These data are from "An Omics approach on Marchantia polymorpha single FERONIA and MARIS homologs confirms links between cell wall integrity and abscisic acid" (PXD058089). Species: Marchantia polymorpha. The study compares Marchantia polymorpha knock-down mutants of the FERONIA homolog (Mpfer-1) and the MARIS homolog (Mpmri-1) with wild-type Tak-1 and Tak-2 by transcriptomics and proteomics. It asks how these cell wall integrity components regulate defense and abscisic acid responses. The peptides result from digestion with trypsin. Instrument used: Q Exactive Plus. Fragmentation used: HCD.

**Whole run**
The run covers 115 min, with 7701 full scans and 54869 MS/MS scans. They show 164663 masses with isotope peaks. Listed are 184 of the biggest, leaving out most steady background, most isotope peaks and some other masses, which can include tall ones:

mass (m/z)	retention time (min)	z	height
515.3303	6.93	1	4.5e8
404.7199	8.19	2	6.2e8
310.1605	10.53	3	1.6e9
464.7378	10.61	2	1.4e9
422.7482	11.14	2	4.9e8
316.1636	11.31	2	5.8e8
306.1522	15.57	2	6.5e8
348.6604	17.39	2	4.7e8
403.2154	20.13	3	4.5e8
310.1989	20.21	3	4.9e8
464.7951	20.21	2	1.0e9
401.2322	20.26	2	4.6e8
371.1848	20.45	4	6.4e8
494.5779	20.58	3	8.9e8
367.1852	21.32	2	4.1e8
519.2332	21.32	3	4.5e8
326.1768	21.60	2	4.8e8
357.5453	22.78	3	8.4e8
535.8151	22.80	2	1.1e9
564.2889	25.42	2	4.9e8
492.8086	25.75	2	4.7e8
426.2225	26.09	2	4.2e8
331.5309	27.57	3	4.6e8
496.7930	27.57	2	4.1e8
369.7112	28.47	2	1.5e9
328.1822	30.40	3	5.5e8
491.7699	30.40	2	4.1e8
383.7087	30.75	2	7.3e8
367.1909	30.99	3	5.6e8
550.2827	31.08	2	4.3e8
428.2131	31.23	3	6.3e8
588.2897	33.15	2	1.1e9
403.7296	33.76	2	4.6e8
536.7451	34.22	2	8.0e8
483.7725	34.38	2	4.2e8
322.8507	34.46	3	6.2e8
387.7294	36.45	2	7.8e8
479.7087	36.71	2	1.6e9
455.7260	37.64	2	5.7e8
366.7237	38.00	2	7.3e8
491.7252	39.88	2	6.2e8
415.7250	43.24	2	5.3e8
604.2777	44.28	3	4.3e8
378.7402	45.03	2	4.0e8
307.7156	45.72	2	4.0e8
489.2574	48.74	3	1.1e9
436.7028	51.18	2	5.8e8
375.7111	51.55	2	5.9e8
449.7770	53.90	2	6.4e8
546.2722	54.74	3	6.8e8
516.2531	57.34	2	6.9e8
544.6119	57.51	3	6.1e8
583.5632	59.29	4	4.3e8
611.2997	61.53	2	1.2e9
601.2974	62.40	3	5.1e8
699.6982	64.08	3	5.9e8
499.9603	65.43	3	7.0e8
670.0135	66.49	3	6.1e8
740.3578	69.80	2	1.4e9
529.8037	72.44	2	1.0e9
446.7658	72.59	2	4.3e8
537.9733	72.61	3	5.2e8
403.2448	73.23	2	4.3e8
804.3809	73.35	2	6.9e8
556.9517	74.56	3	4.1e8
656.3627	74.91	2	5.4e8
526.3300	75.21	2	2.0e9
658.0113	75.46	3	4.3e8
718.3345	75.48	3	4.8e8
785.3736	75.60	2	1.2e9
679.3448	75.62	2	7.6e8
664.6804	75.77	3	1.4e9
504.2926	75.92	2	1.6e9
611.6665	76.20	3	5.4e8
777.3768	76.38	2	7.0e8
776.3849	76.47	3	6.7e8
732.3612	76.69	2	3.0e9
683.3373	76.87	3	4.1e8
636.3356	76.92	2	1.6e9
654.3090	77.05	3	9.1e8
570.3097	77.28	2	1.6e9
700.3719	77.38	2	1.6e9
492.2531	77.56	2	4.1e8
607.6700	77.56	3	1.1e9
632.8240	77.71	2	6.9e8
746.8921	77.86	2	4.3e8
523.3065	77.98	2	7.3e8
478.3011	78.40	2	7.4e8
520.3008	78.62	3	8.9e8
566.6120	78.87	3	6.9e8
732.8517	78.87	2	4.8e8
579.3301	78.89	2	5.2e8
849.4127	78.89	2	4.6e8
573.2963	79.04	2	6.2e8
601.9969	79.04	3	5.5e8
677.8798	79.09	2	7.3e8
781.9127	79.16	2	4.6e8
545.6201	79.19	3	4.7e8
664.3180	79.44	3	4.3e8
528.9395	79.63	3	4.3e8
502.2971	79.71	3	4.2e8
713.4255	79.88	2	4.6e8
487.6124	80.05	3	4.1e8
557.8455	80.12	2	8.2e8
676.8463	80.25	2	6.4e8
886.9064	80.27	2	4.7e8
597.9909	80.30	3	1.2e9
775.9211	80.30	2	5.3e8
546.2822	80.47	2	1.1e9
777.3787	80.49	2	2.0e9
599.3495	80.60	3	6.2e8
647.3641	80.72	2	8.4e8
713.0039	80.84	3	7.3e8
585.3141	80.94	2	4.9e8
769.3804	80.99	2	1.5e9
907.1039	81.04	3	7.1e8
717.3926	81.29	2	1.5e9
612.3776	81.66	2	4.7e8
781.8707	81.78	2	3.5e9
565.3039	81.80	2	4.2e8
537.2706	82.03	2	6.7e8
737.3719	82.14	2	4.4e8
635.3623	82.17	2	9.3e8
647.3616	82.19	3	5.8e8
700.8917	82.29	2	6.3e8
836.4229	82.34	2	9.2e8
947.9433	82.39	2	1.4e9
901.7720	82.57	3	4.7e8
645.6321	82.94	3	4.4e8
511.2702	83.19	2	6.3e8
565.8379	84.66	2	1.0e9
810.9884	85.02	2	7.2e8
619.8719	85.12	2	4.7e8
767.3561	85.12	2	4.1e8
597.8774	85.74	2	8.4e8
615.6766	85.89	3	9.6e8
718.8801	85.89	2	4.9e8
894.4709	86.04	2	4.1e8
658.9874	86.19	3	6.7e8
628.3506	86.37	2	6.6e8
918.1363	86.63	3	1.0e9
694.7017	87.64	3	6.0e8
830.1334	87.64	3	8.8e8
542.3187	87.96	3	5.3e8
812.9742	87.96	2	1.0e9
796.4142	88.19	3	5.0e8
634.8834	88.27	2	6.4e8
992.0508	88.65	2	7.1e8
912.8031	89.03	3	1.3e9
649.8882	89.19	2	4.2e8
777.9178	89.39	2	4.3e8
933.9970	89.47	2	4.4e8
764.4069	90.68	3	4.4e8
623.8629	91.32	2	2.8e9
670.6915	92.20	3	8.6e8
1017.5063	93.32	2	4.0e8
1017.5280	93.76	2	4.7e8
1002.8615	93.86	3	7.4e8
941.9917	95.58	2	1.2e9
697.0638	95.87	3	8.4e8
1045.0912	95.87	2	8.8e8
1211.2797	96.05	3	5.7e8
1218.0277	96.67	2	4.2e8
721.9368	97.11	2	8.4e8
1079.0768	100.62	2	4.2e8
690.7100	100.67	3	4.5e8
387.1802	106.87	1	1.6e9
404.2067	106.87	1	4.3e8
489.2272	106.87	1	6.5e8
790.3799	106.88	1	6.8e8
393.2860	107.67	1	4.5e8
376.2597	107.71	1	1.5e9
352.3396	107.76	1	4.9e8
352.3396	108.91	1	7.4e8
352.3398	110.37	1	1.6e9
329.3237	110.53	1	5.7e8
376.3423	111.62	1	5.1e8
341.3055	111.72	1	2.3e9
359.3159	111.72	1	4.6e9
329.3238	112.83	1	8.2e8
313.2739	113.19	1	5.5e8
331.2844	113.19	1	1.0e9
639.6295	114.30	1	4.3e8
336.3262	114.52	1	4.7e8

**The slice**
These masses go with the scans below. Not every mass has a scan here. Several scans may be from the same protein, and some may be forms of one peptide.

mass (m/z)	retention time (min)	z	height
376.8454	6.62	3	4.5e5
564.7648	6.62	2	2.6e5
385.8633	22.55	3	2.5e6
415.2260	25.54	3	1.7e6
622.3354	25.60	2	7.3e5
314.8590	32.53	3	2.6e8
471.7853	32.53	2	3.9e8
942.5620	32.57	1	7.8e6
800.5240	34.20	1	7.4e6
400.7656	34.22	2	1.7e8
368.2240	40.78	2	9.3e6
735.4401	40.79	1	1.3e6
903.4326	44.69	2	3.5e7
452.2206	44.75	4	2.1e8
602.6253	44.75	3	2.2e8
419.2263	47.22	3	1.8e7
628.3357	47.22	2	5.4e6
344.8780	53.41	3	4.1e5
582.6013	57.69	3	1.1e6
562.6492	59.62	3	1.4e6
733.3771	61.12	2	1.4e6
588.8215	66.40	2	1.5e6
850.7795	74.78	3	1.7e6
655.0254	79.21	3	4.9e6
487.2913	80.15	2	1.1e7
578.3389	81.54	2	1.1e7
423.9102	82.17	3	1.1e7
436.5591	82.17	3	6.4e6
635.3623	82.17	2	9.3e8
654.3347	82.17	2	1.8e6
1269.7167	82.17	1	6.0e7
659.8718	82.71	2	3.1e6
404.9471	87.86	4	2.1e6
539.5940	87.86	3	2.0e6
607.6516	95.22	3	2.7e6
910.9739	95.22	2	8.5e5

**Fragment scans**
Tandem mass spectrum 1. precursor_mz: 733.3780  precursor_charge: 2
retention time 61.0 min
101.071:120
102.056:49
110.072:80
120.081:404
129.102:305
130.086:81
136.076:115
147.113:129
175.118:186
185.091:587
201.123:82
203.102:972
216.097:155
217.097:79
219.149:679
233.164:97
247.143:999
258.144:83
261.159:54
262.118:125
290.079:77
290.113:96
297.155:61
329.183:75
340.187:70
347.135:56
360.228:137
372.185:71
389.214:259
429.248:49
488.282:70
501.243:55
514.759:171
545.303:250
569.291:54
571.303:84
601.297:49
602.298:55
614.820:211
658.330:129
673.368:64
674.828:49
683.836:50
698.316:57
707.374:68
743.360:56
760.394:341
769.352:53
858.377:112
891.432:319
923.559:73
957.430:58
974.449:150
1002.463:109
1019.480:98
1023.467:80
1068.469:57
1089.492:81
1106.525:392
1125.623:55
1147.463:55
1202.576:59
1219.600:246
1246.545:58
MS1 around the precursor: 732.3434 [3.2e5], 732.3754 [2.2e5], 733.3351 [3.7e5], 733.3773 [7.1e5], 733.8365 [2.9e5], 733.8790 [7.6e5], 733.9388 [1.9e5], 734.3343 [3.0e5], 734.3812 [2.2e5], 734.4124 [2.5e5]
Assignment: VFLSQMSQGVNQK
Match probability: 0.99
Assigned peaks:
* 147.113 = y1
* 389.214 = y3
* 488.282 = y4
* 545.303 = y5
* 673.368 = y6
* 760.394 = y7
* 891.432 = y8
* 1106.525 = y10
* 1219.600 = y11
* 683.836 = y12++
* 247.143 = b2
* 360.228 = b3
* 129.102 = y1-H2O
* 130.086 = y1-NH3
* 258.144 = y2-NH3
* 372.185 = y3-NH3
* 743.360 = y7-NH3
* 1002.463 = y9-NH3
* 501.243 = y9-H2O++
* 1089.492 = y10-NH3
* 1202.576 = y11-NH3
* 601.297 = y11-H2O++
* 429.248 = b4-H2O
* 219.149 = a2
* 201.123 = internal-LS
* 216.097 = internal-SQ
* 233.164 = internal-FL-CO
* 261.159 = internal-FL
* 329.183 = internal-LSQ
* 347.135 = internal-SQM
* 101.071 = Imm-Q
* 120.081 = Imm-F

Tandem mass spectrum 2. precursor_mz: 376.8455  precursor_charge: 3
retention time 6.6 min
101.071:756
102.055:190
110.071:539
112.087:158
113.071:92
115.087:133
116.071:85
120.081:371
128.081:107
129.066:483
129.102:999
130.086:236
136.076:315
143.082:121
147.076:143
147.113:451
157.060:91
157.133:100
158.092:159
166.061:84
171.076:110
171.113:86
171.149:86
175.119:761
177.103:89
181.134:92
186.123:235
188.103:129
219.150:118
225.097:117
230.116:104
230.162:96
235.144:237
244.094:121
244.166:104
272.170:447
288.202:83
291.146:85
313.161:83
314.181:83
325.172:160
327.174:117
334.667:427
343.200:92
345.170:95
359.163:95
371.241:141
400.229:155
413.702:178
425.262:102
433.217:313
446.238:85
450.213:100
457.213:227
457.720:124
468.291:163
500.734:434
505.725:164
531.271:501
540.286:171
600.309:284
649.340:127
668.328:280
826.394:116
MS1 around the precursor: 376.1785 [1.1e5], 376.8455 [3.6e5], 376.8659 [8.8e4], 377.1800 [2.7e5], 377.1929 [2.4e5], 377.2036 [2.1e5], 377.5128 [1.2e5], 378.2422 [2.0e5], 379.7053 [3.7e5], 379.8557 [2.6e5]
Assignment: GASSSAHMQPR
Match probability: 0.99
Assigned peaks:
* 175.119 = y1
* 272.170 = y2
* 400.229 = y3
* 531.271 = y4
* 668.328 = y5
* 334.667 = y5++
* 826.394 = y7
* 413.702 = y7++
* 457.213 = y8++
* 500.734 = y9++
* 129.066 = b2
* 158.092 = y1-NH3
* 101.071 = a2
* 188.103 = a3
* 110.071 = Imm-H
* 112.087 = Imm-R-NH3

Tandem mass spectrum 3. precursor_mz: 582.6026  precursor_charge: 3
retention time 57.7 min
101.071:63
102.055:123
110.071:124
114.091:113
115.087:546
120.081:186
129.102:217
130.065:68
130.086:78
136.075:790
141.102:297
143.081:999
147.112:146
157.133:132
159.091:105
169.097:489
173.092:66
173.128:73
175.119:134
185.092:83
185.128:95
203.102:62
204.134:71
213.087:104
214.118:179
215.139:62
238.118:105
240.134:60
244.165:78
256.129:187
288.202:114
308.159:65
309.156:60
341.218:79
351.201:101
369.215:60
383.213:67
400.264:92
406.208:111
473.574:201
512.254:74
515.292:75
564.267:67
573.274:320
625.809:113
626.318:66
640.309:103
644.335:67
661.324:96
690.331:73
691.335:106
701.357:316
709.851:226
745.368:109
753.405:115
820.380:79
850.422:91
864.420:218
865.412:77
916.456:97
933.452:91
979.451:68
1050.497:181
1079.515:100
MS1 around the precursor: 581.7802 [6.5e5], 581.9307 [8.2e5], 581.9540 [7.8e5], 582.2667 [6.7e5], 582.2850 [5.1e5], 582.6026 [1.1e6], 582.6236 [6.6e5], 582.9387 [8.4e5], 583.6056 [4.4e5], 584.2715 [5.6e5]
Assignment: YNEC(cam)VYYLQEHAR at M+1
Match probability: 0.75
Assigned peaks:
* 175.119 = y1
* 383.213 = y3
* 512.254 = y4
* 640.309 = y5
* 753.405 = y6
* 916.456 = y7
* 1079.515 = y8
* 101.071 = Imm-Q
* 102.055 = Imm-E
* 110.071 = Imm-H
* 136.075 = Imm-Y

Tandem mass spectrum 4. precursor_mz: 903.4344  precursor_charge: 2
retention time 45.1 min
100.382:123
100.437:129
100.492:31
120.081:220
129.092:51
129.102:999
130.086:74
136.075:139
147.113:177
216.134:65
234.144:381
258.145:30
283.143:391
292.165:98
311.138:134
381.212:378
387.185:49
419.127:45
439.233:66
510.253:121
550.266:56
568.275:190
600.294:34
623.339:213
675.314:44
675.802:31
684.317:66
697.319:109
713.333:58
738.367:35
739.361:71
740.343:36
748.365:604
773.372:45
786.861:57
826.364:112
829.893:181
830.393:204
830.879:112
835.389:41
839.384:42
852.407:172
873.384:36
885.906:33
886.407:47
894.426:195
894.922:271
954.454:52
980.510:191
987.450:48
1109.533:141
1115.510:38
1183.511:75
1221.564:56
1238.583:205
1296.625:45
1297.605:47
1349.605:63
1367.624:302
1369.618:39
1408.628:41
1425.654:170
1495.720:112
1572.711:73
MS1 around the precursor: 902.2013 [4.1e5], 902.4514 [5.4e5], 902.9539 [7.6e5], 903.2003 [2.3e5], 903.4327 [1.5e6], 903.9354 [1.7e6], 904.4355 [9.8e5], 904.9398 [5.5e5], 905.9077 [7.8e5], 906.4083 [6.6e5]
Assignment: FYKEEEKNDLEFSK
Match probability: 0.99
Assigned peaks:
* 147.113 = y1
* 234.144 = y2
* 381.212 = y3
* 510.253 = y4
* 623.339 = y5
* 738.367 = y6
* 852.407 = y7
* 980.510 = y8
* 1109.533 = y9
* 1238.583 = y10
* 1367.624 = y11
* 684.317 = y11++
* 1495.720 = y12
* 748.365 = y12++
* 829.893 = y13++
* 311.138 = b2
* 439.233 = b3
* 568.275 = b4
* 697.319 = b5
* 826.364 = b6
* 954.454 = b7
* 1183.511 = b9
* 1296.625 = b10
* 1425.654 = b11
* 713.333 = b11++
* 1572.711 = b12
* 786.861 = b12++
* 129.102 = y1-H2O
* 130.086 = y1-NH3
* 216.134 = y2-H2O
* 835.389 = y7-NH3
* 1221.564 = y10-NH3
* 1349.605 = y11-H2O
* 675.314 = y11-H2O++
* 675.802 = y11-NH3++
* 739.361 = y12-H2O++
* 550.266 = b4-H2O
* 1408.628 = b11-NH3
* 283.143 = a2
* 894.426 = parent-H2O++
* 894.922 = parent-NH3++
* 258.145 = internal-KE
* 292.165 = internal-YK
* 387.185 = internal-KEE
* 120.081 = Imm-F
* 136.075 = Imm-Y
* 830.393 = y13++ 13C

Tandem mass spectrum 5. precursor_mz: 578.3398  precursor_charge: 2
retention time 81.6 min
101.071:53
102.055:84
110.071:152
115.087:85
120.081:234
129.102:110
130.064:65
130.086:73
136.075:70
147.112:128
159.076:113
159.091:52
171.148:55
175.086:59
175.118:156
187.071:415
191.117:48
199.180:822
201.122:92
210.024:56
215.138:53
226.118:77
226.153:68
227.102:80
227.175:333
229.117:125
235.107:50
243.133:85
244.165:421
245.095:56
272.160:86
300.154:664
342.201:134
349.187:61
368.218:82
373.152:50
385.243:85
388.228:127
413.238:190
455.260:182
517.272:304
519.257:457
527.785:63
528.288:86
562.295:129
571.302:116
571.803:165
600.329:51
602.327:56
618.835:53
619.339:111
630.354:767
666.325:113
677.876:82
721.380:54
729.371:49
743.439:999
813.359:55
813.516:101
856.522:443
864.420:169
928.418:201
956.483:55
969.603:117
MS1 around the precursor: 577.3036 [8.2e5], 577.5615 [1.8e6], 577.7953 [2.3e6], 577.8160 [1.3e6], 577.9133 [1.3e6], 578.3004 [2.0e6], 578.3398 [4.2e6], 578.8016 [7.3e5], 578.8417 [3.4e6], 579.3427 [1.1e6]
Assignment: GELLLLENVR
Match probability: 0.99
Assigned peaks:
* 175.118 = y1
* 388.228 = y3
* 517.272 = y4
* 630.354 = y5
* 743.439 = y6
* 856.522 = y7
* 969.603 = y8
* 187.071 = b2
* 300.154 = b3
* 413.238 = b4
* 159.076 = a2
* 272.160 = a3
* 385.243 = a4
* 199.180 = internal-LL-CO
* 215.138 = internal-EL-CO
* 227.175 = internal-LL
* 243.133 = internal-EL
* 102.055 = Imm-E

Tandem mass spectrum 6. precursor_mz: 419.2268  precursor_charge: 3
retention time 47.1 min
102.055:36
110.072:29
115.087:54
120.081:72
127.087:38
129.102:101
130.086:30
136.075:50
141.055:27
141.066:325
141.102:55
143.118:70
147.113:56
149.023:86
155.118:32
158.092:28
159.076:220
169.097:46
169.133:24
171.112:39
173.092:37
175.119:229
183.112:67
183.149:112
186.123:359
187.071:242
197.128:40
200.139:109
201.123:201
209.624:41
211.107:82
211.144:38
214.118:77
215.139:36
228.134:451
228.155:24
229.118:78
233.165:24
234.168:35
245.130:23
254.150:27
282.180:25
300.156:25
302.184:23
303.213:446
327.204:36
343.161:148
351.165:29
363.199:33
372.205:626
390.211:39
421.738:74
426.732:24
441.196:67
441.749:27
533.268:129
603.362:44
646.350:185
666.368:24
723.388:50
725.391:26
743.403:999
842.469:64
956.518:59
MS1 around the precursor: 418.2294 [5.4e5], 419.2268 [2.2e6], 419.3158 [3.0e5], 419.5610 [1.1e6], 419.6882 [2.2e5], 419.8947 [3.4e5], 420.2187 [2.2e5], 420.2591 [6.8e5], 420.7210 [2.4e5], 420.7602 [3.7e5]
Assignment: ADLNVPLDDKR
Match probability: 0.99
Assigned peaks:
* 175.119 = y1
* 303.213 = y2
* 209.624 = y3++
* 533.268 = y4
* 646.350 = y5
* 743.403 = y6
* 372.205 = y6++
* 842.469 = y7
* 421.738 = y7++
* 956.518 = y8
* 187.071 = b2
* 300.156 = b3
* 158.092 = y1-NH3
* 725.391 = y6-H2O
* 363.199 = y6-H2O++
* 159.076 = a2
* 169.133 = internal-VP-CO
* 183.149 = internal-PL-CO
* 186.123 = internal-NV-CO
* 197.128 = internal-VP
* 200.139 = internal-LN-CO
* 201.123 = internal-DL-CO
* 211.144 = internal-PL
* 214.118 = internal-NV
* 228.134 = internal-LN
* 229.118 = internal-DL
* 327.204 = internal-LNV
* 343.161 = internal-DLN
* 441.196 = internal-PLDD

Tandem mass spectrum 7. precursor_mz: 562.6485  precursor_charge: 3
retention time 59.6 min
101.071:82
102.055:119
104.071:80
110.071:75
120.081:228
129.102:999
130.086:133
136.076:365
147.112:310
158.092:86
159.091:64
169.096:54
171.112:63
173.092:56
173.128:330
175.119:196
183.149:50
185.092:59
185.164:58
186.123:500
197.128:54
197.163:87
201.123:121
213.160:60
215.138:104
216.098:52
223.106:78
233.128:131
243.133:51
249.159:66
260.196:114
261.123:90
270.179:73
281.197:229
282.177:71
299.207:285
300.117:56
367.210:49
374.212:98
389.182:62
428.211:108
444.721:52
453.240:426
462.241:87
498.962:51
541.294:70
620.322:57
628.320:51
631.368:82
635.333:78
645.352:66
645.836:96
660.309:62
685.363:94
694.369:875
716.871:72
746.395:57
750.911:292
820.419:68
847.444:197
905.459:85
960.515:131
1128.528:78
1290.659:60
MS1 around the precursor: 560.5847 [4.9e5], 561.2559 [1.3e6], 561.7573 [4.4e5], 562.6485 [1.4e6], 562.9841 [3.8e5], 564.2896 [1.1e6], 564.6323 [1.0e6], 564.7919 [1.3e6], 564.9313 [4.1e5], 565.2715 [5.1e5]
Assignment: GKLPSDKLTDEELLK
Match probability: 0.99
Assigned peaks:
* 147.112 = y1
* 260.196 = y2
* 631.368 = y5
* 746.395 = y6
* 847.444 = y7
* 960.515 = y8
* 1290.659 = y11
* 645.836 = y11++
* 694.369 = y12++
* 750.911 = y13++
* 186.123 = b2
* 299.207 = b3
* 129.102 = y1-H2O
* 130.086 = y1-NH3
* 685.363 = y12-H2O++
* 169.096 = b2-NH3
* 281.197 = b3-H2O
* 282.177 = b3-NH3
* 300.117 = internal-PSD
* 428.211 = internal-PSDK
* 541.294 = internal-PSDKL
* 102.055 = Imm-E

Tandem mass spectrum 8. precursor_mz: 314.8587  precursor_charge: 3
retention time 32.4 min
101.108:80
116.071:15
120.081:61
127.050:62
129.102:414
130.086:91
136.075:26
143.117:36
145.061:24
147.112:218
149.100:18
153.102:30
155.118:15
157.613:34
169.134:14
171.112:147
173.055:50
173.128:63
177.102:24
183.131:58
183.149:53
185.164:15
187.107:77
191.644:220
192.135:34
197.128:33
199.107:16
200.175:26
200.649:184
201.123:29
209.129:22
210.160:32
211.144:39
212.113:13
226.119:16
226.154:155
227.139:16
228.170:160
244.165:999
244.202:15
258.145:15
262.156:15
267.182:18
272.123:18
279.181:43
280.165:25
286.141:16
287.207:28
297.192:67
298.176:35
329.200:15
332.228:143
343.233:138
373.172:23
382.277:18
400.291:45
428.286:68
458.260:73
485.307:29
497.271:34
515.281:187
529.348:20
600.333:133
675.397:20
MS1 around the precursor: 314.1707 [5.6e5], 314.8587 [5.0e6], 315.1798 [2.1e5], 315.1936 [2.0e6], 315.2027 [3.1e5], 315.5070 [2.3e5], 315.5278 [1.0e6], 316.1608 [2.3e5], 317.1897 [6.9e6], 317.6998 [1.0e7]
Assignment: KVSIGDVPK
Match probability: 0.99
Assigned peaks:
* 147.112 = y1
* 244.165 = y2
* 343.233 = y3
* 458.260 = y4
* 515.281 = y5
* 258.145 = y5++
* 228.170 = b2
* 428.286 = b4
* 485.307 = b5
* 600.333 = b6
* 129.102 = y1-H2O
* 130.086 = y1-NH3
* 226.154 = y2-H2O
* 227.139 = y2-NH3
* 497.271 = y5-H2O
* 210.160 = b2-H2O
* 211.144 = b2-NH3
* 297.192 = b3-H2O
* 298.176 = b3-NH3
* 149.100 = b3-H2O++
* 101.108 = a1
* 200.175 = a2
* 287.207 = a3
* 400.291 = a4
* 143.117 = internal-IG-CO
* 145.061 = internal-GD-CO
* 169.134 = internal-VP-CO
* 171.112 = internal-IG
* 173.055 = internal-GD
* 173.128 = internal-SI-CO
* 187.107 = internal-VS
* 197.128 = internal-VP
* 201.123 = internal-SI
* 272.123 = internal-GDV
* 286.141 = internal-IGD
* 373.172 = internal-SIGD

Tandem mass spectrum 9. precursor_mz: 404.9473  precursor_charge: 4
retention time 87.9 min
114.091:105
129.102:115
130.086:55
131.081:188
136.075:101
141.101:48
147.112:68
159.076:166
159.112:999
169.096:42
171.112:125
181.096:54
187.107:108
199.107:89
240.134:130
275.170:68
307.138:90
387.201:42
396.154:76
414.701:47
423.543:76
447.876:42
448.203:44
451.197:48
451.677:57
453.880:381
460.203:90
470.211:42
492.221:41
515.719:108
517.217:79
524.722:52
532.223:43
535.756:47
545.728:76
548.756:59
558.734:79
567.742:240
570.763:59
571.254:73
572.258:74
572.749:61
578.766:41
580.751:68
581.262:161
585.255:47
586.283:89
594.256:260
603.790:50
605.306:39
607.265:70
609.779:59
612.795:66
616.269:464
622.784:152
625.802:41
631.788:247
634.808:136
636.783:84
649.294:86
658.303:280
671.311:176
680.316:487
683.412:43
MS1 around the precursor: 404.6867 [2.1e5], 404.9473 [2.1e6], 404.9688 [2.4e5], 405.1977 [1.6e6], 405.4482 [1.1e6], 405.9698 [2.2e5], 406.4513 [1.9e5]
Assignment: ASVPTIEYLLGC(cam)GAK plus a calcium ion in place of two protons (+37.947 Da), site not determined
Match probability: 0.90
Assigned peaks:
* 147.112 = y1
* 275.170 = y3
* 492.221 = y5
* 605.306 = y6
* 524.722 = y9++
* 581.262 = y10++
* 631.788 = y11++
* 680.316 = y12++
* 159.076 = b2
* 129.102 = y1-H2O
* 130.086 = y1-NH3
* 515.719 = y9-H2O++
* 572.258 = y10-H2O++
* 572.749 = y10-NH3++
* 622.784 = y11-H2O++
* 671.311 = y12-H2O++
* 240.134 = b3-H2O
* 131.081 = a2
* 136.075 = Imm-Y

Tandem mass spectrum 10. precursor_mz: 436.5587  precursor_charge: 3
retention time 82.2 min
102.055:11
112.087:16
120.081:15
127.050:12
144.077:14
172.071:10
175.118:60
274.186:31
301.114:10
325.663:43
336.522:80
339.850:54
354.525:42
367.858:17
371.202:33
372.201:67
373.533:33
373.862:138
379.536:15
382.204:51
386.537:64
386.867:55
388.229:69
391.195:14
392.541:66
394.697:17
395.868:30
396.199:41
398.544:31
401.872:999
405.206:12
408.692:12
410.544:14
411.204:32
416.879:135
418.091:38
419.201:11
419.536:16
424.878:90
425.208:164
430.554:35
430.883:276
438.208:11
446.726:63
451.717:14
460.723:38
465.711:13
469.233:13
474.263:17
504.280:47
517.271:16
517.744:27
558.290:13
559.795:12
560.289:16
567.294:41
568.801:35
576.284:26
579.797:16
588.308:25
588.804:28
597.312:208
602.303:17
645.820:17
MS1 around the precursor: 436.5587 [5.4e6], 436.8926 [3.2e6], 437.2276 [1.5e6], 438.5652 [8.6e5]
Assignment: NGELLLLENVR, carrying a calcium ion in place of two protons (+37.947 Da) at an undetermined site
Match probability: 0.90
Assigned peaks:
* 175.118 = y1
* 274.186 = y2
* 388.229 = y3
* 391.195 = y6++
* 504.280 = y8++
* 336.522 = y8+++
* 568.801 = y9++
* 379.536 = y9+++
* 597.312 = y10++
* 398.544 = y10+++
* 172.071 = b2
* 301.114 = b3
* 371.202 = y3-NH3
* 559.795 = y9-H2O++
* 560.289 = y9-NH3++
* 588.308 = y10-H2O++
* 588.804 = y10-NH3++
* 144.077 = a2
* 430.554 = parent-H2O+++
* 430.883 = parent-NH3+++
* 102.055 = Imm-E
* 112.087 = Imm-R-NH3

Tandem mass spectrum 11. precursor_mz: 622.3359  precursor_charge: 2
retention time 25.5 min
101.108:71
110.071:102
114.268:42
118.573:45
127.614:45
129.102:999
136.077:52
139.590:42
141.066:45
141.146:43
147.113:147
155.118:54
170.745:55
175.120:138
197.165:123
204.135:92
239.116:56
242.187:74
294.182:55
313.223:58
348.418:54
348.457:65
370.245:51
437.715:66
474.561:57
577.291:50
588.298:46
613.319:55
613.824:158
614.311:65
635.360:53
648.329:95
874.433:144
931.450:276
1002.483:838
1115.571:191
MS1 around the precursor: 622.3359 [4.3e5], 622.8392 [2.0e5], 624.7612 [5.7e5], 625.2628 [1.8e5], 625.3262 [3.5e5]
Assignment: KIAGPEAESVSR
Match probability: 0.99
Assigned peaks:
* 175.120 = y1
* 577.291 = y5
* 648.329 = y6
* 874.433 = y8
* 437.715 = y8++
* 931.450 = y9
* 1002.483 = y10
* 1115.571 = y11
* 242.187 = b2
* 313.223 = b3
* 370.245 = b4
* 101.108 = a1
* 613.319 = parent-H2O++
* 613.824 = parent-NH3++

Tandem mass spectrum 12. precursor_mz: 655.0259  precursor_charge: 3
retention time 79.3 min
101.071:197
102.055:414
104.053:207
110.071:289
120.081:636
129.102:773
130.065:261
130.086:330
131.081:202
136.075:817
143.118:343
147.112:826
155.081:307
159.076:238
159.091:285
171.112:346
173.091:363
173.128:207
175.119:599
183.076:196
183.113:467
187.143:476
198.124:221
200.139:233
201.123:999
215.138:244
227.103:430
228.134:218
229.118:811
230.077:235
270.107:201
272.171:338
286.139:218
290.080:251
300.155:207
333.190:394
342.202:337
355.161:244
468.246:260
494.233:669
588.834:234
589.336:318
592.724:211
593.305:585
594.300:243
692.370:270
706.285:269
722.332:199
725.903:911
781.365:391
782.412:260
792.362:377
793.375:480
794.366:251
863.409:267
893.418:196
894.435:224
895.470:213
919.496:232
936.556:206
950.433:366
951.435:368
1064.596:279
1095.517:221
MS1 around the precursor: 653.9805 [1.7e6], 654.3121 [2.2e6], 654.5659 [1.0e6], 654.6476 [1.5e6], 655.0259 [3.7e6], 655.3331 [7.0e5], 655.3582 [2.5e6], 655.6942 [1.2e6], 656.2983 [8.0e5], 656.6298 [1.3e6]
Assignment: LGDNLGTEVQNAHLLQIK
Match probability: 0.90
Assigned peaks:
* 147.112 = y1
* 936.556 = y8
* 725.903 = y13++
* 171.112 = b2
* 286.139 = b3
* 129.102 = y1-H2O
* 130.086 = y1-NH3
* 143.118 = a2
* 101.071 = Imm-Q
* 102.055 = Imm-E
* 110.071 = Imm-H
Another precursor seems to contribute: IDLAPGSYM(ox)QHDHDVGAVVVGFDR [z=4] - y1 175.119, b2 229.118, b3 342.202, y4 494.233, y5 593.305, y6 692.370, y9 919.496

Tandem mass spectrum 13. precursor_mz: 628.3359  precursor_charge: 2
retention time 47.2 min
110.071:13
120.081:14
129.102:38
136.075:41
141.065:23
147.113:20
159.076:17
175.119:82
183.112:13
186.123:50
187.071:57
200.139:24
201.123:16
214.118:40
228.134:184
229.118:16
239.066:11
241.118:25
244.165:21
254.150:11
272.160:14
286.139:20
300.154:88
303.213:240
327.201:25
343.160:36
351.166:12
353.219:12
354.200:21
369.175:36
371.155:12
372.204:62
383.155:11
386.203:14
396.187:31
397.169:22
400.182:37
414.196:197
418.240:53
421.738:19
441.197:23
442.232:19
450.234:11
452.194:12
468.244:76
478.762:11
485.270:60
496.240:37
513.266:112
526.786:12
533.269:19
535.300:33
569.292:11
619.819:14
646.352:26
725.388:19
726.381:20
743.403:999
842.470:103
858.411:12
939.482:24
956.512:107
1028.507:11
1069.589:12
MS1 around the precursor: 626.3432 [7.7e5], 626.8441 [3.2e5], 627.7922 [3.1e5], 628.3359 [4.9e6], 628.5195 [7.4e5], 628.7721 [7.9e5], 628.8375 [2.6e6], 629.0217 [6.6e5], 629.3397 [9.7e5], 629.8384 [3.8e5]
The same neutral mass as scan 6, at another charge and at about the same time. Shared peaks include scan 6's y2, y4, y5, y6, y6++, y7, y7++ and y8.
Assignment: ADLNVPLDDKR
Match probability: 0.99
Assigned peaks:
* 175.119 = y1
* 303.213 = y2
* 418.240 = y3
* 533.269 = y4
* 646.352 = y5
* 743.403 = y6
* 372.204 = y6++
* 842.470 = y7
* 421.738 = y7++
* 956.512 = y8
* 478.762 = y8++
* 1069.589 = y9
* 535.300 = y9++
* 187.071 = b2
* 300.154 = b3
* 414.196 = b4
* 513.266 = b5
* 725.388 = y6-H2O
* 726.381 = y6-NH3
* 939.482 = y8-NH3
* 526.786 = y9-NH3++
* 396.187 = b4-H2O
* 397.169 = b4-NH3
* 496.240 = b5-NH3
* 159.076 = a2
* 272.160 = a3
* 386.203 = a4
* 485.270 = a5
* 619.819 = parent-NH3++
* 186.123 = internal-NV-CO
* 200.139 = internal-LN-CO
* 201.123 = internal-DL-CO
* 214.118 = internal-NV
* 228.134 = internal-LN
* 229.118 = internal-DL
* 327.201 = internal-LNV
* 343.160 = internal-DLN
* 441.197 = internal-PLDD
* 442.232 = internal-DLNV
* 569.292 = internal-PLDDK

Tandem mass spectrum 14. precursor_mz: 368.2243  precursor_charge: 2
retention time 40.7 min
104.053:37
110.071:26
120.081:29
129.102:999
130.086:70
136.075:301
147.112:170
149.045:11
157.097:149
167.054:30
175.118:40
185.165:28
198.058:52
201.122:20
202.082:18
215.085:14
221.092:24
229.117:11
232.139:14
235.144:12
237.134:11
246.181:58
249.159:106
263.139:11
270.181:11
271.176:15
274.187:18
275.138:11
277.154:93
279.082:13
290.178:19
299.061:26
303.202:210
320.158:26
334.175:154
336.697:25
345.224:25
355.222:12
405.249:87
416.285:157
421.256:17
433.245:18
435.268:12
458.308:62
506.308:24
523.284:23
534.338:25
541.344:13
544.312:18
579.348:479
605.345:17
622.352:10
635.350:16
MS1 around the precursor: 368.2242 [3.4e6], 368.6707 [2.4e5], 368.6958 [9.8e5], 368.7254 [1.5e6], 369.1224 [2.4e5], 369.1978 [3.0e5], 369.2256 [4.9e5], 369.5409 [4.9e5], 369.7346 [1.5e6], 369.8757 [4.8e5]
Assignment: GVYLGVK
Match probability: 0.98
Assigned peaks:
* 147.112 = y1
* 246.181 = y2
* 303.202 = y3
* 416.285 = y4
* 579.348 = y5
* 290.178 = y5++
* 157.097 = b2
* 320.158 = b3
* 433.245 = b4
* 130.086 = y1-NH3
* 129.102 = a2
* 405.249 = a4
* 235.144 = internal-VY-CO
* 249.159 = internal-YL-CO
* 263.139 = internal-VY
* 270.181 = internal-LGV
* 277.154 = internal-YL
* 334.175 = internal-YLG
* 136.075 = Imm-Y

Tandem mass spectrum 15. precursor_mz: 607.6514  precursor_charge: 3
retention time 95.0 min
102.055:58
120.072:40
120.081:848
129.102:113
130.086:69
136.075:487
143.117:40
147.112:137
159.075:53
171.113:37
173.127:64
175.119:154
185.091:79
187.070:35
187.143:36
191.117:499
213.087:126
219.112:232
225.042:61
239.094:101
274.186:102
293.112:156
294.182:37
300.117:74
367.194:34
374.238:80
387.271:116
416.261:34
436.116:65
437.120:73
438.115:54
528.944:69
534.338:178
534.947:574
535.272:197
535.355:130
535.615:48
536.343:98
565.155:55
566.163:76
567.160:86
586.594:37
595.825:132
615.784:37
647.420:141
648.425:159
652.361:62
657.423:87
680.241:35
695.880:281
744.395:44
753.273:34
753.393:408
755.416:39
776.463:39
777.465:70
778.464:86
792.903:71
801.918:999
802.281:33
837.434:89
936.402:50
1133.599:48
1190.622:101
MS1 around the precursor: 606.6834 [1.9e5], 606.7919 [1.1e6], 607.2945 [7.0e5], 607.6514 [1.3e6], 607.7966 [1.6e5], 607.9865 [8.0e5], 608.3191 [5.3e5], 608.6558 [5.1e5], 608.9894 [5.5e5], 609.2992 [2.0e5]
Assignment: FAPDSIGPEVEGLIGGLK with a sodium ion in place of a proton (+21.982 Da) (unlocalised)
Match probability: 0.90
Assigned peaks:
* 147.112 = y1
* 374.238 = y4
* 657.423 = y7
* 1133.599 = y11
* 1190.622 = y12
* 595.825 = y12++
* 652.361 = y13++
* 695.880 = y14++
* 753.393 = y15++
* 801.918 = y16++
* 534.947 = y16+++
* 837.434 = y17++
* 219.112 = b2
* 936.402 = b9
* 129.102 = y1-H2O
* 130.086 = y1-NH3
* 744.395 = y15-H2O++
* 792.903 = y16-H2O++
* 191.117 = a2
* 143.117 = internal-IG-CO
* 159.075 = internal-EG-CO
* 171.113 = internal-IG
* 185.091 = internal-PD-CO
* 187.070 = internal-EG
* 213.087 = internal-PD
* 300.117 = internal-PDS
* 102.055 = Imm-E
* 120.081 = Imm-F

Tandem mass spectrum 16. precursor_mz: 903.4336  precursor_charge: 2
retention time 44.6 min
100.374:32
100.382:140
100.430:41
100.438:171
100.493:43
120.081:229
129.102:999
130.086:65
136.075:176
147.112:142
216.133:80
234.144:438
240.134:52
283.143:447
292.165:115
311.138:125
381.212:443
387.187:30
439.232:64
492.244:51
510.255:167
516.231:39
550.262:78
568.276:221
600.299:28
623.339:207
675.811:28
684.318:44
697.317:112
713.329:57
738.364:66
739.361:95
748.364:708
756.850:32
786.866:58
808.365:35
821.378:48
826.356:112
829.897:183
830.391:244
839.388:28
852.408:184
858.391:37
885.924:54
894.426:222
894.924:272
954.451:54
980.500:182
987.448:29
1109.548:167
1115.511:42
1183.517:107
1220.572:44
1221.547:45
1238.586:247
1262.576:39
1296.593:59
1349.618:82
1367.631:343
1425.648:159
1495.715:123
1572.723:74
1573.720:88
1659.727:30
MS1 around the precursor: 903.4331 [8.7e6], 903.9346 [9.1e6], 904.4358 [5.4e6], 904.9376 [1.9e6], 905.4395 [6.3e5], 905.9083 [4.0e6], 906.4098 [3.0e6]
The same precursor as scan 4. Recurring here: scan 4's y8, y9, y10, y11, y11++, y12, y12++ and y13++.
Assignment: FYKEEEKNDLEFSK
Match probability: 0.99
Assigned peaks:
* 147.112 = y1
* 234.144 = y2
* 381.212 = y3
* 510.255 = y4
* 623.339 = y5
* 738.364 = y6
* 852.408 = y7
* 980.500 = y8
* 1109.548 = y9
* 1238.586 = y10
* 1367.631 = y11
* 684.318 = y11++
* 1495.715 = y12
* 748.364 = y12++
* 829.897 = y13++
* 311.138 = b2
* 439.232 = b3
* 568.276 = b4
* 697.317 = b5
* 826.356 = b6
* 954.451 = b7
* 1183.517 = b9
* 1296.593 = b10
* 1425.648 = b11
* 713.329 = b11++
* 1572.723 = b12
* 786.866 = b12++
* 129.102 = y1-H2O
* 130.086 = y1-NH3
* 216.133 = y2-H2O
* 492.244 = y4-H2O
* 1220.572 = y10-H2O
* 1221.547 = y10-NH3
* 1349.618 = y11-H2O
* 675.811 = y11-NH3++
* 739.361 = y12-H2O++
* 550.262 = b4-H2O
* 821.378 = b13-H2O++
* 283.143 = a2
* 894.426 = parent-H2O++
* 894.924 = parent-NH3++
* 292.165 = internal-YK
* 387.187 = internal-KEE
* 516.231 = internal-KEEE
* 120.081 = Imm-F
* 136.075 = Imm-Y
* 1573.720 = b12 13C

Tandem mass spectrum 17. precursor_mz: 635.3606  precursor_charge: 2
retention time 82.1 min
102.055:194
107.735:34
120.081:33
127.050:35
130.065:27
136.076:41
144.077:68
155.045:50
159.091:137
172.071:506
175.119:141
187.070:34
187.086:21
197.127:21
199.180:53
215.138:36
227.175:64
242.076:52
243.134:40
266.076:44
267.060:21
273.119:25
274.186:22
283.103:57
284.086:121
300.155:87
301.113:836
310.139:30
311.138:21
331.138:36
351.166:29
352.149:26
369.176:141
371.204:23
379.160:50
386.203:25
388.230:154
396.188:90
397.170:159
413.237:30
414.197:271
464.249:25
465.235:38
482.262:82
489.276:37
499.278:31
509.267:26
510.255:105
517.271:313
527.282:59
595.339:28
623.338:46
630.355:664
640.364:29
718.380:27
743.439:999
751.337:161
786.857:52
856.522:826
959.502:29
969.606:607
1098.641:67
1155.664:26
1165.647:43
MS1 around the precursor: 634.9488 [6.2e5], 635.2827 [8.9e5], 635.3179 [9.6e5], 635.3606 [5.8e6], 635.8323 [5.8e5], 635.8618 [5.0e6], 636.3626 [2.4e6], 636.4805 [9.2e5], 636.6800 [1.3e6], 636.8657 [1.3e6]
Compared with scan 10, this peptide measures about 37.95 Da lighter. Shared peaks include that scan's b2, b3, y1, y2 and y3.
Assignment: NGELLLLENVR
Match probability: 0.99
Assigned peaks:
* 175.119 = y1
* 274.186 = y2
* 388.230 = y3
* 517.271 = y4
* 630.355 = y5
* 743.439 = y6
* 856.522 = y7
* 969.606 = y8
* 1098.641 = y9
* 1155.664 = y10
* 172.071 = b2
* 301.113 = b3
* 414.197 = b4
* 527.282 = b5
* 640.364 = b6
* 371.204 = y3-NH3
* 155.045 = b2-NH3
* 283.103 = b3-H2O
* 284.086 = b3-NH3
* 396.188 = b4-H2O
* 397.170 = b4-NH3
* 509.267 = b5-H2O
* 510.255 = b5-NH3
* 623.338 = b6-NH3
* 144.077 = a2
* 273.119 = a3
* 386.203 = a4
* 187.070 = internal-GE
* 199.180 = internal-LL-CO
* 215.138 = internal-EL-CO
* 227.175 = internal-LL
* 243.134 = internal-EL
* 300.155 = internal-GEL
* 413.237 = internal-GELL
* 102.055 = Imm-E

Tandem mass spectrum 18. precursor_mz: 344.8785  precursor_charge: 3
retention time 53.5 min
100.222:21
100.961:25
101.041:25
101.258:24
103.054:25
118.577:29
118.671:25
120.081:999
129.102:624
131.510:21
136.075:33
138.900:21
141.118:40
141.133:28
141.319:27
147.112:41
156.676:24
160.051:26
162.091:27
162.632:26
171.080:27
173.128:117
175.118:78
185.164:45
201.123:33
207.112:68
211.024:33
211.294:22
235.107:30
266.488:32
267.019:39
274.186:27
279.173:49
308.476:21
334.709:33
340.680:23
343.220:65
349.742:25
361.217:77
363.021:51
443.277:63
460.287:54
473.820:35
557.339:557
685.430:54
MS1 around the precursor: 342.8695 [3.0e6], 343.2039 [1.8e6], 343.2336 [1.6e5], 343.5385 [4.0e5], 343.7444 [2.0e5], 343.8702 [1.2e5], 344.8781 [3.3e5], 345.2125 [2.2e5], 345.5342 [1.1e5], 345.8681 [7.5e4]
Assignment: FSLKPVSVR
Match probability: 0.99
Assigned peaks:
* 175.118 = y1
* 274.186 = y2
* 361.217 = y3
* 460.287 = y4
* 557.339 = y5
* 279.173 = y5++
* 685.430 = y6
* 343.220 = y6++
* 443.277 = y8++
* 235.107 = b2
* 334.709 = y6-NH3++
* 207.112 = a2
* 173.128 = internal-SL-CO
* 201.123 = internal-SL
* 120.081 = Imm-F

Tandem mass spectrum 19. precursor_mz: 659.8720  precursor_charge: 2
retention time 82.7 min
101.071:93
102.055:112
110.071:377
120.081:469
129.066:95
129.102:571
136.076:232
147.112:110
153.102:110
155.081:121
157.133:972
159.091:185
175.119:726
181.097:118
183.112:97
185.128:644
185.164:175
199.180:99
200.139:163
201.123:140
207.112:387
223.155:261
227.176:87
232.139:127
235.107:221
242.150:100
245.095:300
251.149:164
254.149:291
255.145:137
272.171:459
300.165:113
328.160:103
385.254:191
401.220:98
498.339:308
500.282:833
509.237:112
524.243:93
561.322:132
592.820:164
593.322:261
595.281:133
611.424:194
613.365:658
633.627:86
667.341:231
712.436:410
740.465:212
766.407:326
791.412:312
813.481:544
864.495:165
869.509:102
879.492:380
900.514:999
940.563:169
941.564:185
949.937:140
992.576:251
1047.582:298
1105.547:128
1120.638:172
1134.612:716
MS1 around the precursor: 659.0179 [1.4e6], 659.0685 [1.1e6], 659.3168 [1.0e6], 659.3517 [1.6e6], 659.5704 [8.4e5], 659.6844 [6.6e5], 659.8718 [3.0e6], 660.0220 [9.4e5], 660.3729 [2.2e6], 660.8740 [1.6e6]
Assignment: AISFSTVLPVER
Match probability: 0.99
Assigned peaks:
* 175.119 = y1
* 500.282 = y4
* 613.365 = y5
* 712.436 = y6
* 813.481 = y7
* 900.514 = y8
* 1047.582 = y9
* 1134.612 = y10
* 185.128 = b2
* 254.149 = b3-H2O
* 401.220 = b4-H2O
* 157.133 = a2
* 183.112 = internal-IS-H2O
* 201.123 = internal-IS
* 207.112 = internal-SF-CO
* 235.107 = internal-SF
* 102.055 = Imm-E
* 120.081 = Imm-F
Another precursor seems to contribute: KMYGPTIPM(ox)AEEILIPR [z=3] - y2 272.171, y3 385.254, y4 498.339, y5 611.424, y6 740.465, b7 791.412, y7 869.509

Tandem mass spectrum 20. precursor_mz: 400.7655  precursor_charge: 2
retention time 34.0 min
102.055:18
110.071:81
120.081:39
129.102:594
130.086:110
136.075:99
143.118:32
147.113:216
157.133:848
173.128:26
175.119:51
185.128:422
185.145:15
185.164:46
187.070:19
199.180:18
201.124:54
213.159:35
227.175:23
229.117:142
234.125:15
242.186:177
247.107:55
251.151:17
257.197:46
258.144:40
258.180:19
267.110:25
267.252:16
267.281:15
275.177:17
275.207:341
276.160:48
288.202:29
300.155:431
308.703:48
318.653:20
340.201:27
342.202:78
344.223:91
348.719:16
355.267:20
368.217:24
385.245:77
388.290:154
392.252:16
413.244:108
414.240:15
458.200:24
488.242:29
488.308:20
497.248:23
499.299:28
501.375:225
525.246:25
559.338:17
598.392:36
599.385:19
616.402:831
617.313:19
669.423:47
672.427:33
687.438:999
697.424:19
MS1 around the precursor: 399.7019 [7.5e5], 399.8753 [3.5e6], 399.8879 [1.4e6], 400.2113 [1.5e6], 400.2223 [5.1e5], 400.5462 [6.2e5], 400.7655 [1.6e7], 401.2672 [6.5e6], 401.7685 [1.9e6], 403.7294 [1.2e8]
Assignment: LADLLKK
Match probability: 0.99
Assigned peaks:
* 147.113 = y1
* 275.207 = y2
* 388.290 = y3
* 501.375 = y4
* 616.402 = y5
* 308.703 = y5++
* 687.438 = y6
* 344.223 = y6++
* 185.128 = b2
* 300.155 = b3
* 129.102 = y1-H2O
* 130.086 = y1-NH3
* 257.197 = y2-H2O
* 258.180 = y2-NH3
* 598.392 = y5-H2O
* 669.423 = y6-H2O
* 157.133 = a2
* 392.252 = parent-NH3++
* 187.070 = internal-AD
* 199.180 = internal-LL-CO
* 201.124 = internal-DL-CO
* 227.175 = internal-LL
* 229.117 = internal-DL
* 242.186 = internal-LK
* 342.202 = internal-DLL
* 355.267 = internal-LLK

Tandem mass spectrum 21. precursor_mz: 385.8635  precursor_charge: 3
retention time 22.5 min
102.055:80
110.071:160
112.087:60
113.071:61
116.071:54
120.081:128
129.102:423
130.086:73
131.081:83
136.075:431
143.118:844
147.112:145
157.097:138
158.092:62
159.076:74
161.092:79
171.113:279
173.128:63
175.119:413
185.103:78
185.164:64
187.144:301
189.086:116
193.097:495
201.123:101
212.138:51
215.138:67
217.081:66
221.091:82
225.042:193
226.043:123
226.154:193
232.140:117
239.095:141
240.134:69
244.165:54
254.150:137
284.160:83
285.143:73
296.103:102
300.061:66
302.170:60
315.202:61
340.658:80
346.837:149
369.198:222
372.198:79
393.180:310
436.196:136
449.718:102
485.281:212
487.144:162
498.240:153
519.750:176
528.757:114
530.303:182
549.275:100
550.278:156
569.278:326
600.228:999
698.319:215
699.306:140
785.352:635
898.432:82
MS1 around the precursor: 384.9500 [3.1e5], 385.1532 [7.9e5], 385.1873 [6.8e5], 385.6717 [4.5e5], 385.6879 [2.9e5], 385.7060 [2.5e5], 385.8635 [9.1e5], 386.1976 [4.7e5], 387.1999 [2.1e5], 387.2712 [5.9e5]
Assignment: VGTLSEAEHGR
Match probability: 0.99
Assigned peaks:
* 175.119 = y1
* 232.140 = y2
* 369.198 = y3
* 185.103 = y3++
* 498.240 = y4
* 569.278 = y5
* 285.143 = y5++
* 698.319 = y6
* 785.352 = y7
* 393.180 = y7++
* 898.432 = y8
* 449.718 = y8++
* 528.757 = y10++
* 157.097 = b2
* 158.092 = y1-NH3
* 340.658 = y6-H2O++
* 519.750 = y10-H2O++
* 240.134 = b3-H2O
* 129.102 = a2
* 284.160 = internal-TLS-H2O
* 302.170 = internal-TLS
* 102.055 = Imm-E
* 110.071 = Imm-H
* 112.087 = Imm-R-NH3

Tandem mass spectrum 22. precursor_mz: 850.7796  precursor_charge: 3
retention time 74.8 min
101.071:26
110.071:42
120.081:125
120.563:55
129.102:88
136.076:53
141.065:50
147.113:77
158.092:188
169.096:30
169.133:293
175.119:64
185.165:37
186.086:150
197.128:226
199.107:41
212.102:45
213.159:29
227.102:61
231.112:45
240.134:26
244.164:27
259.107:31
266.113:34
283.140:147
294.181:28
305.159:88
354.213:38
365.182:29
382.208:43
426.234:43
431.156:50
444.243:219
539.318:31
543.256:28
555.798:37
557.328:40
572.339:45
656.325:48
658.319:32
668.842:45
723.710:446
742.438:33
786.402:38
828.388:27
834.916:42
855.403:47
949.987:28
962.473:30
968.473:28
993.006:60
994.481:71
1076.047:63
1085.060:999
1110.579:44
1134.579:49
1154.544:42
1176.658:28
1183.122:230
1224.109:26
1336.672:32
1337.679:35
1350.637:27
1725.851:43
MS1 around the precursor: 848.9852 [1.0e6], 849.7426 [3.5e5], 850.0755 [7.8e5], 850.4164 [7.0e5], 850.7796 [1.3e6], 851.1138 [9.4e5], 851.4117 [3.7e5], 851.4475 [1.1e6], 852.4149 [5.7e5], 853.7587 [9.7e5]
Assignment: NAPVPSSGLVDHAEFSSLAVKPAEK
Match probability: 0.90
Assigned peaks:
* 147.113 = y1
* 444.243 = y4
* 572.339 = y5
* 742.438 = y7
* 1176.658 = y11
* 993.006 = y19++
* 1085.060 = y21++
* 1134.579 = y22++
* 1183.122 = y23++
* 186.086 = b2
* 283.140 = b3
* 382.208 = b4
* 129.102 = y1-H2O
* 426.234 = y4-H2O
* 1076.047 = y21-H2O++
* 266.113 = b3-NH3
* 365.182 = b4-NH3
* 158.092 = a2
* 354.213 = a4
* 169.096 = internal-AP
* 169.133 = internal-PV-CO
* 185.165 = internal-LV-CO
* 197.128 = internal-PV
* 213.159 = internal-LV
* 294.181 = internal-PVP
* 110.071 = Imm-H
* 120.081 = Imm-F

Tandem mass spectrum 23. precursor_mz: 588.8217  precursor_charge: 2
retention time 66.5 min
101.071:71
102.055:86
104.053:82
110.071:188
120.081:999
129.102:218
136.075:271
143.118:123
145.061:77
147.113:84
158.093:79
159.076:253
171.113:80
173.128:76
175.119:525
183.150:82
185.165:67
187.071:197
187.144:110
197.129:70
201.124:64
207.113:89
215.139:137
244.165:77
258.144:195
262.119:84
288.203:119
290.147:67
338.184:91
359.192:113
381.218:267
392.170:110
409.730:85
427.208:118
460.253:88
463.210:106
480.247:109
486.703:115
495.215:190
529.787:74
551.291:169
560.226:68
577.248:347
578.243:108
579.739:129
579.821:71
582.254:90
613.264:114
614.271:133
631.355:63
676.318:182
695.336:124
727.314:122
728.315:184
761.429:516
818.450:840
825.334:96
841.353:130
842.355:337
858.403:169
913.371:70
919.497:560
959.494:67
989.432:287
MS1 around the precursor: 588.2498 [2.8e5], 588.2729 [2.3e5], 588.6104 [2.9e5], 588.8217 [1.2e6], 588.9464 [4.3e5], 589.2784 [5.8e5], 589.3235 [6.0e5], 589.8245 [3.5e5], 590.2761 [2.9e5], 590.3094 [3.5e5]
Assignment: SGLTGPINVYR
Match probability: 0.99
Assigned peaks:
* 175.119 = y1
* 338.184 = y2
* 551.291 = y4
* 761.429 = y6
* 381.218 = y6++
* 818.450 = y7
* 409.730 = y7++
* 919.497 = y8
* 460.253 = y8++
* 145.061 = b2
* 258.144 = b3
* 359.192 = b4
* 158.093 = y1-NH3
* 579.821 = parent-H2O++
* 136.075 = Imm-Y

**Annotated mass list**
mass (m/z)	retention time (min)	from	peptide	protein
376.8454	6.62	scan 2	GASSSAHMQPR	ZFYVE26-like TPR repeats domain-containing protein (A0A176W3S7)
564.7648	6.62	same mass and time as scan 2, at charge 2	GASSSAHMQPR	ZFYVE26-like TPR repeats domain-containing protein (A0A176W3S7)
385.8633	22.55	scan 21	VGTLSEAEHGR	ZFYVE26-like TPR repeats domain-containing protein (A0A176W3S7)
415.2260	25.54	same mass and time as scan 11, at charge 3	KIAGPEAESVSR	ZFYVE26-like TPR repeats domain-containing protein (A0A176W3S7)
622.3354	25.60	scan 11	KIAGPEAESVSR	ZFYVE26-like TPR repeats domain-containing protein (A0A176W3S7)
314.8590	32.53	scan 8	KVSIGDVPK	Phosphoglycerate kinase (A0A176VXE6)
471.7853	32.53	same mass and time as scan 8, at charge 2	KVSIGDVPK	Phosphoglycerate kinase (A0A176VXE6)
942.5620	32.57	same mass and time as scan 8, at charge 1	KVSIGDVPK	Phosphoglycerate kinase (A0A176VXE6)
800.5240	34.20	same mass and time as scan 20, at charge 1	LADLLKK	Phosphoglycerate kinase (A0A176VXE6)
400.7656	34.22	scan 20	LADLLKK	Phosphoglycerate kinase (A0A176VXE6)
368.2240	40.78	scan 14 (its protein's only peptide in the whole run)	GVYLGVK	Uncharacterized protein (A0A176VHW0) (rests on one peptide)
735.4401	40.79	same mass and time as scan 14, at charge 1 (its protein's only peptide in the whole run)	GVYLGVK	Uncharacterized protein (A0A176VHW0) (rests on one peptide)
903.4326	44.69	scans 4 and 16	FYKEEEKNDLEFSK	Phosphoglycerate kinase (A0A176VXE6)
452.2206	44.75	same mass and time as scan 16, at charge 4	FYKEEEKNDLEFSK	Phosphoglycerate kinase (A0A176VXE6)
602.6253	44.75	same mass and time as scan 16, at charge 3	FYKEEEKNDLEFSK	Phosphoglycerate kinase (A0A176VXE6)
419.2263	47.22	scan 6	ADLNVPLDDKR	Phosphoglycerate kinase (A0A176VXE6)
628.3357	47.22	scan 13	ADLNVPLDDKR	Phosphoglycerate kinase (A0A176VXE6)
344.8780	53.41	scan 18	FSLKPVSVR	Phosphoglycerate kinase (A0A176VXE6)
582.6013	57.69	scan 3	YNEC(cam)VYYLQEHAR at M+1 (uncertain)	ZFYVE26-like TPR repeats domain-containing protein (A0A176W3S7), if the peptide is right
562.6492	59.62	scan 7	GKLPSDKLTDEELLK	ZFYVE26-like TPR repeats domain-containing protein (A0A176W3S7)
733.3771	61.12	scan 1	VFLSQMSQGVNQK	ZFYVE26-like TPR repeats domain-containing protein (A0A176W3S7)
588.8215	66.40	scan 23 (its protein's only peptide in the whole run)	SGLTGPINVYR	soluble epoxide hydrolase (A0A176VGS5) (rests on one peptide)
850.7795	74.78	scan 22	NAPVPSSGLVDHAEFSSLAVKPAEK	ZFYVE26-like TPR repeats domain-containing protein (A0A176W3S7)
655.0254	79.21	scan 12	LGDNLGTEVQNAHLLQIK	ZFYVE26-like TPR repeats domain-containing protein (A0A176W3S7)
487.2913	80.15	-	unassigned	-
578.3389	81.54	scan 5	GELLLLENVR	Phosphoglycerate kinase (A0A176VXE6)
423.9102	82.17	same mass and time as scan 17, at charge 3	NGELLLLENVR	Phosphoglycerate kinase (A0A176VXE6)
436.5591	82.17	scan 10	NGELLLLENVR with a calcium ion in place of two protons (+37.947 Da); the site is not settled	Phosphoglycerate kinase (A0A176VXE6)
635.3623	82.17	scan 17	NGELLLLENVR	Phosphoglycerate kinase (A0A176VXE6)
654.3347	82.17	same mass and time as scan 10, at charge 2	NGELLLLENVR with a calcium ion in place of two protons (+37.947 Da) (unlocalised)	Phosphoglycerate kinase (A0A176VXE6)
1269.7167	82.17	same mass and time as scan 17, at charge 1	NGELLLLENVR	Phosphoglycerate kinase (A0A176VXE6)
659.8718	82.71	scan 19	AISFSTVLPVER	ZFYVE26-like TPR repeats domain-containing protein (A0A176W3S7)
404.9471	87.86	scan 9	ASVPTIEYLLGC(cam)GAK and a calcium ion in place of two protons (+37.947 Da), position not fixed by the fragments	Phosphoglycerate kinase (A0A176VXE6)
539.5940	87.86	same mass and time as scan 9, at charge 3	ASVPTIEYLLGC(cam)GAK plus a calcium ion in place of two protons (+37.947 Da), site not determined	Phosphoglycerate kinase (A0A176VXE6)
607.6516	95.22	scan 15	FAPDSIGPEVEGLIGGLK, carrying a sodium ion in place of a proton (+21.982 Da) at an undetermined site	Phosphoglycerate kinase (A0A176VXE6)
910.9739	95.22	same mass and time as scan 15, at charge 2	FAPDSIGPEVEGLIGGLK + a sodium ion in place of a proton (+21.982 Da) (site open)	Phosphoglycerate kinase (A0A176VXE6)

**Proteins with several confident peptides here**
- Scans 1, 2, 7, 11, 12, 19, 21 and 22: 8 peptides of ZFYVE26-like TPR repeats domain-containing protein (AXG93_4193s1000, A0A176W3S7). These scans cover residues 441-452, 465-475, 576-593, 1239-1251, 1374-1398, 1953-1963, 2031-2042 and 2662-2676 of its 2862 residues. Scan 3 may belong here too.
- Scans 4, 5, 6, 8, 9, 10, 13, 15, 16, 17, 18 and 20: 9 peptides of Phosphoglycerate kinase (AXG93_1543s1030, A0A176VXE6). These scans cover residues 100-108, 120-130, 140-154, 172-187 and 191-233 of its 502 residues.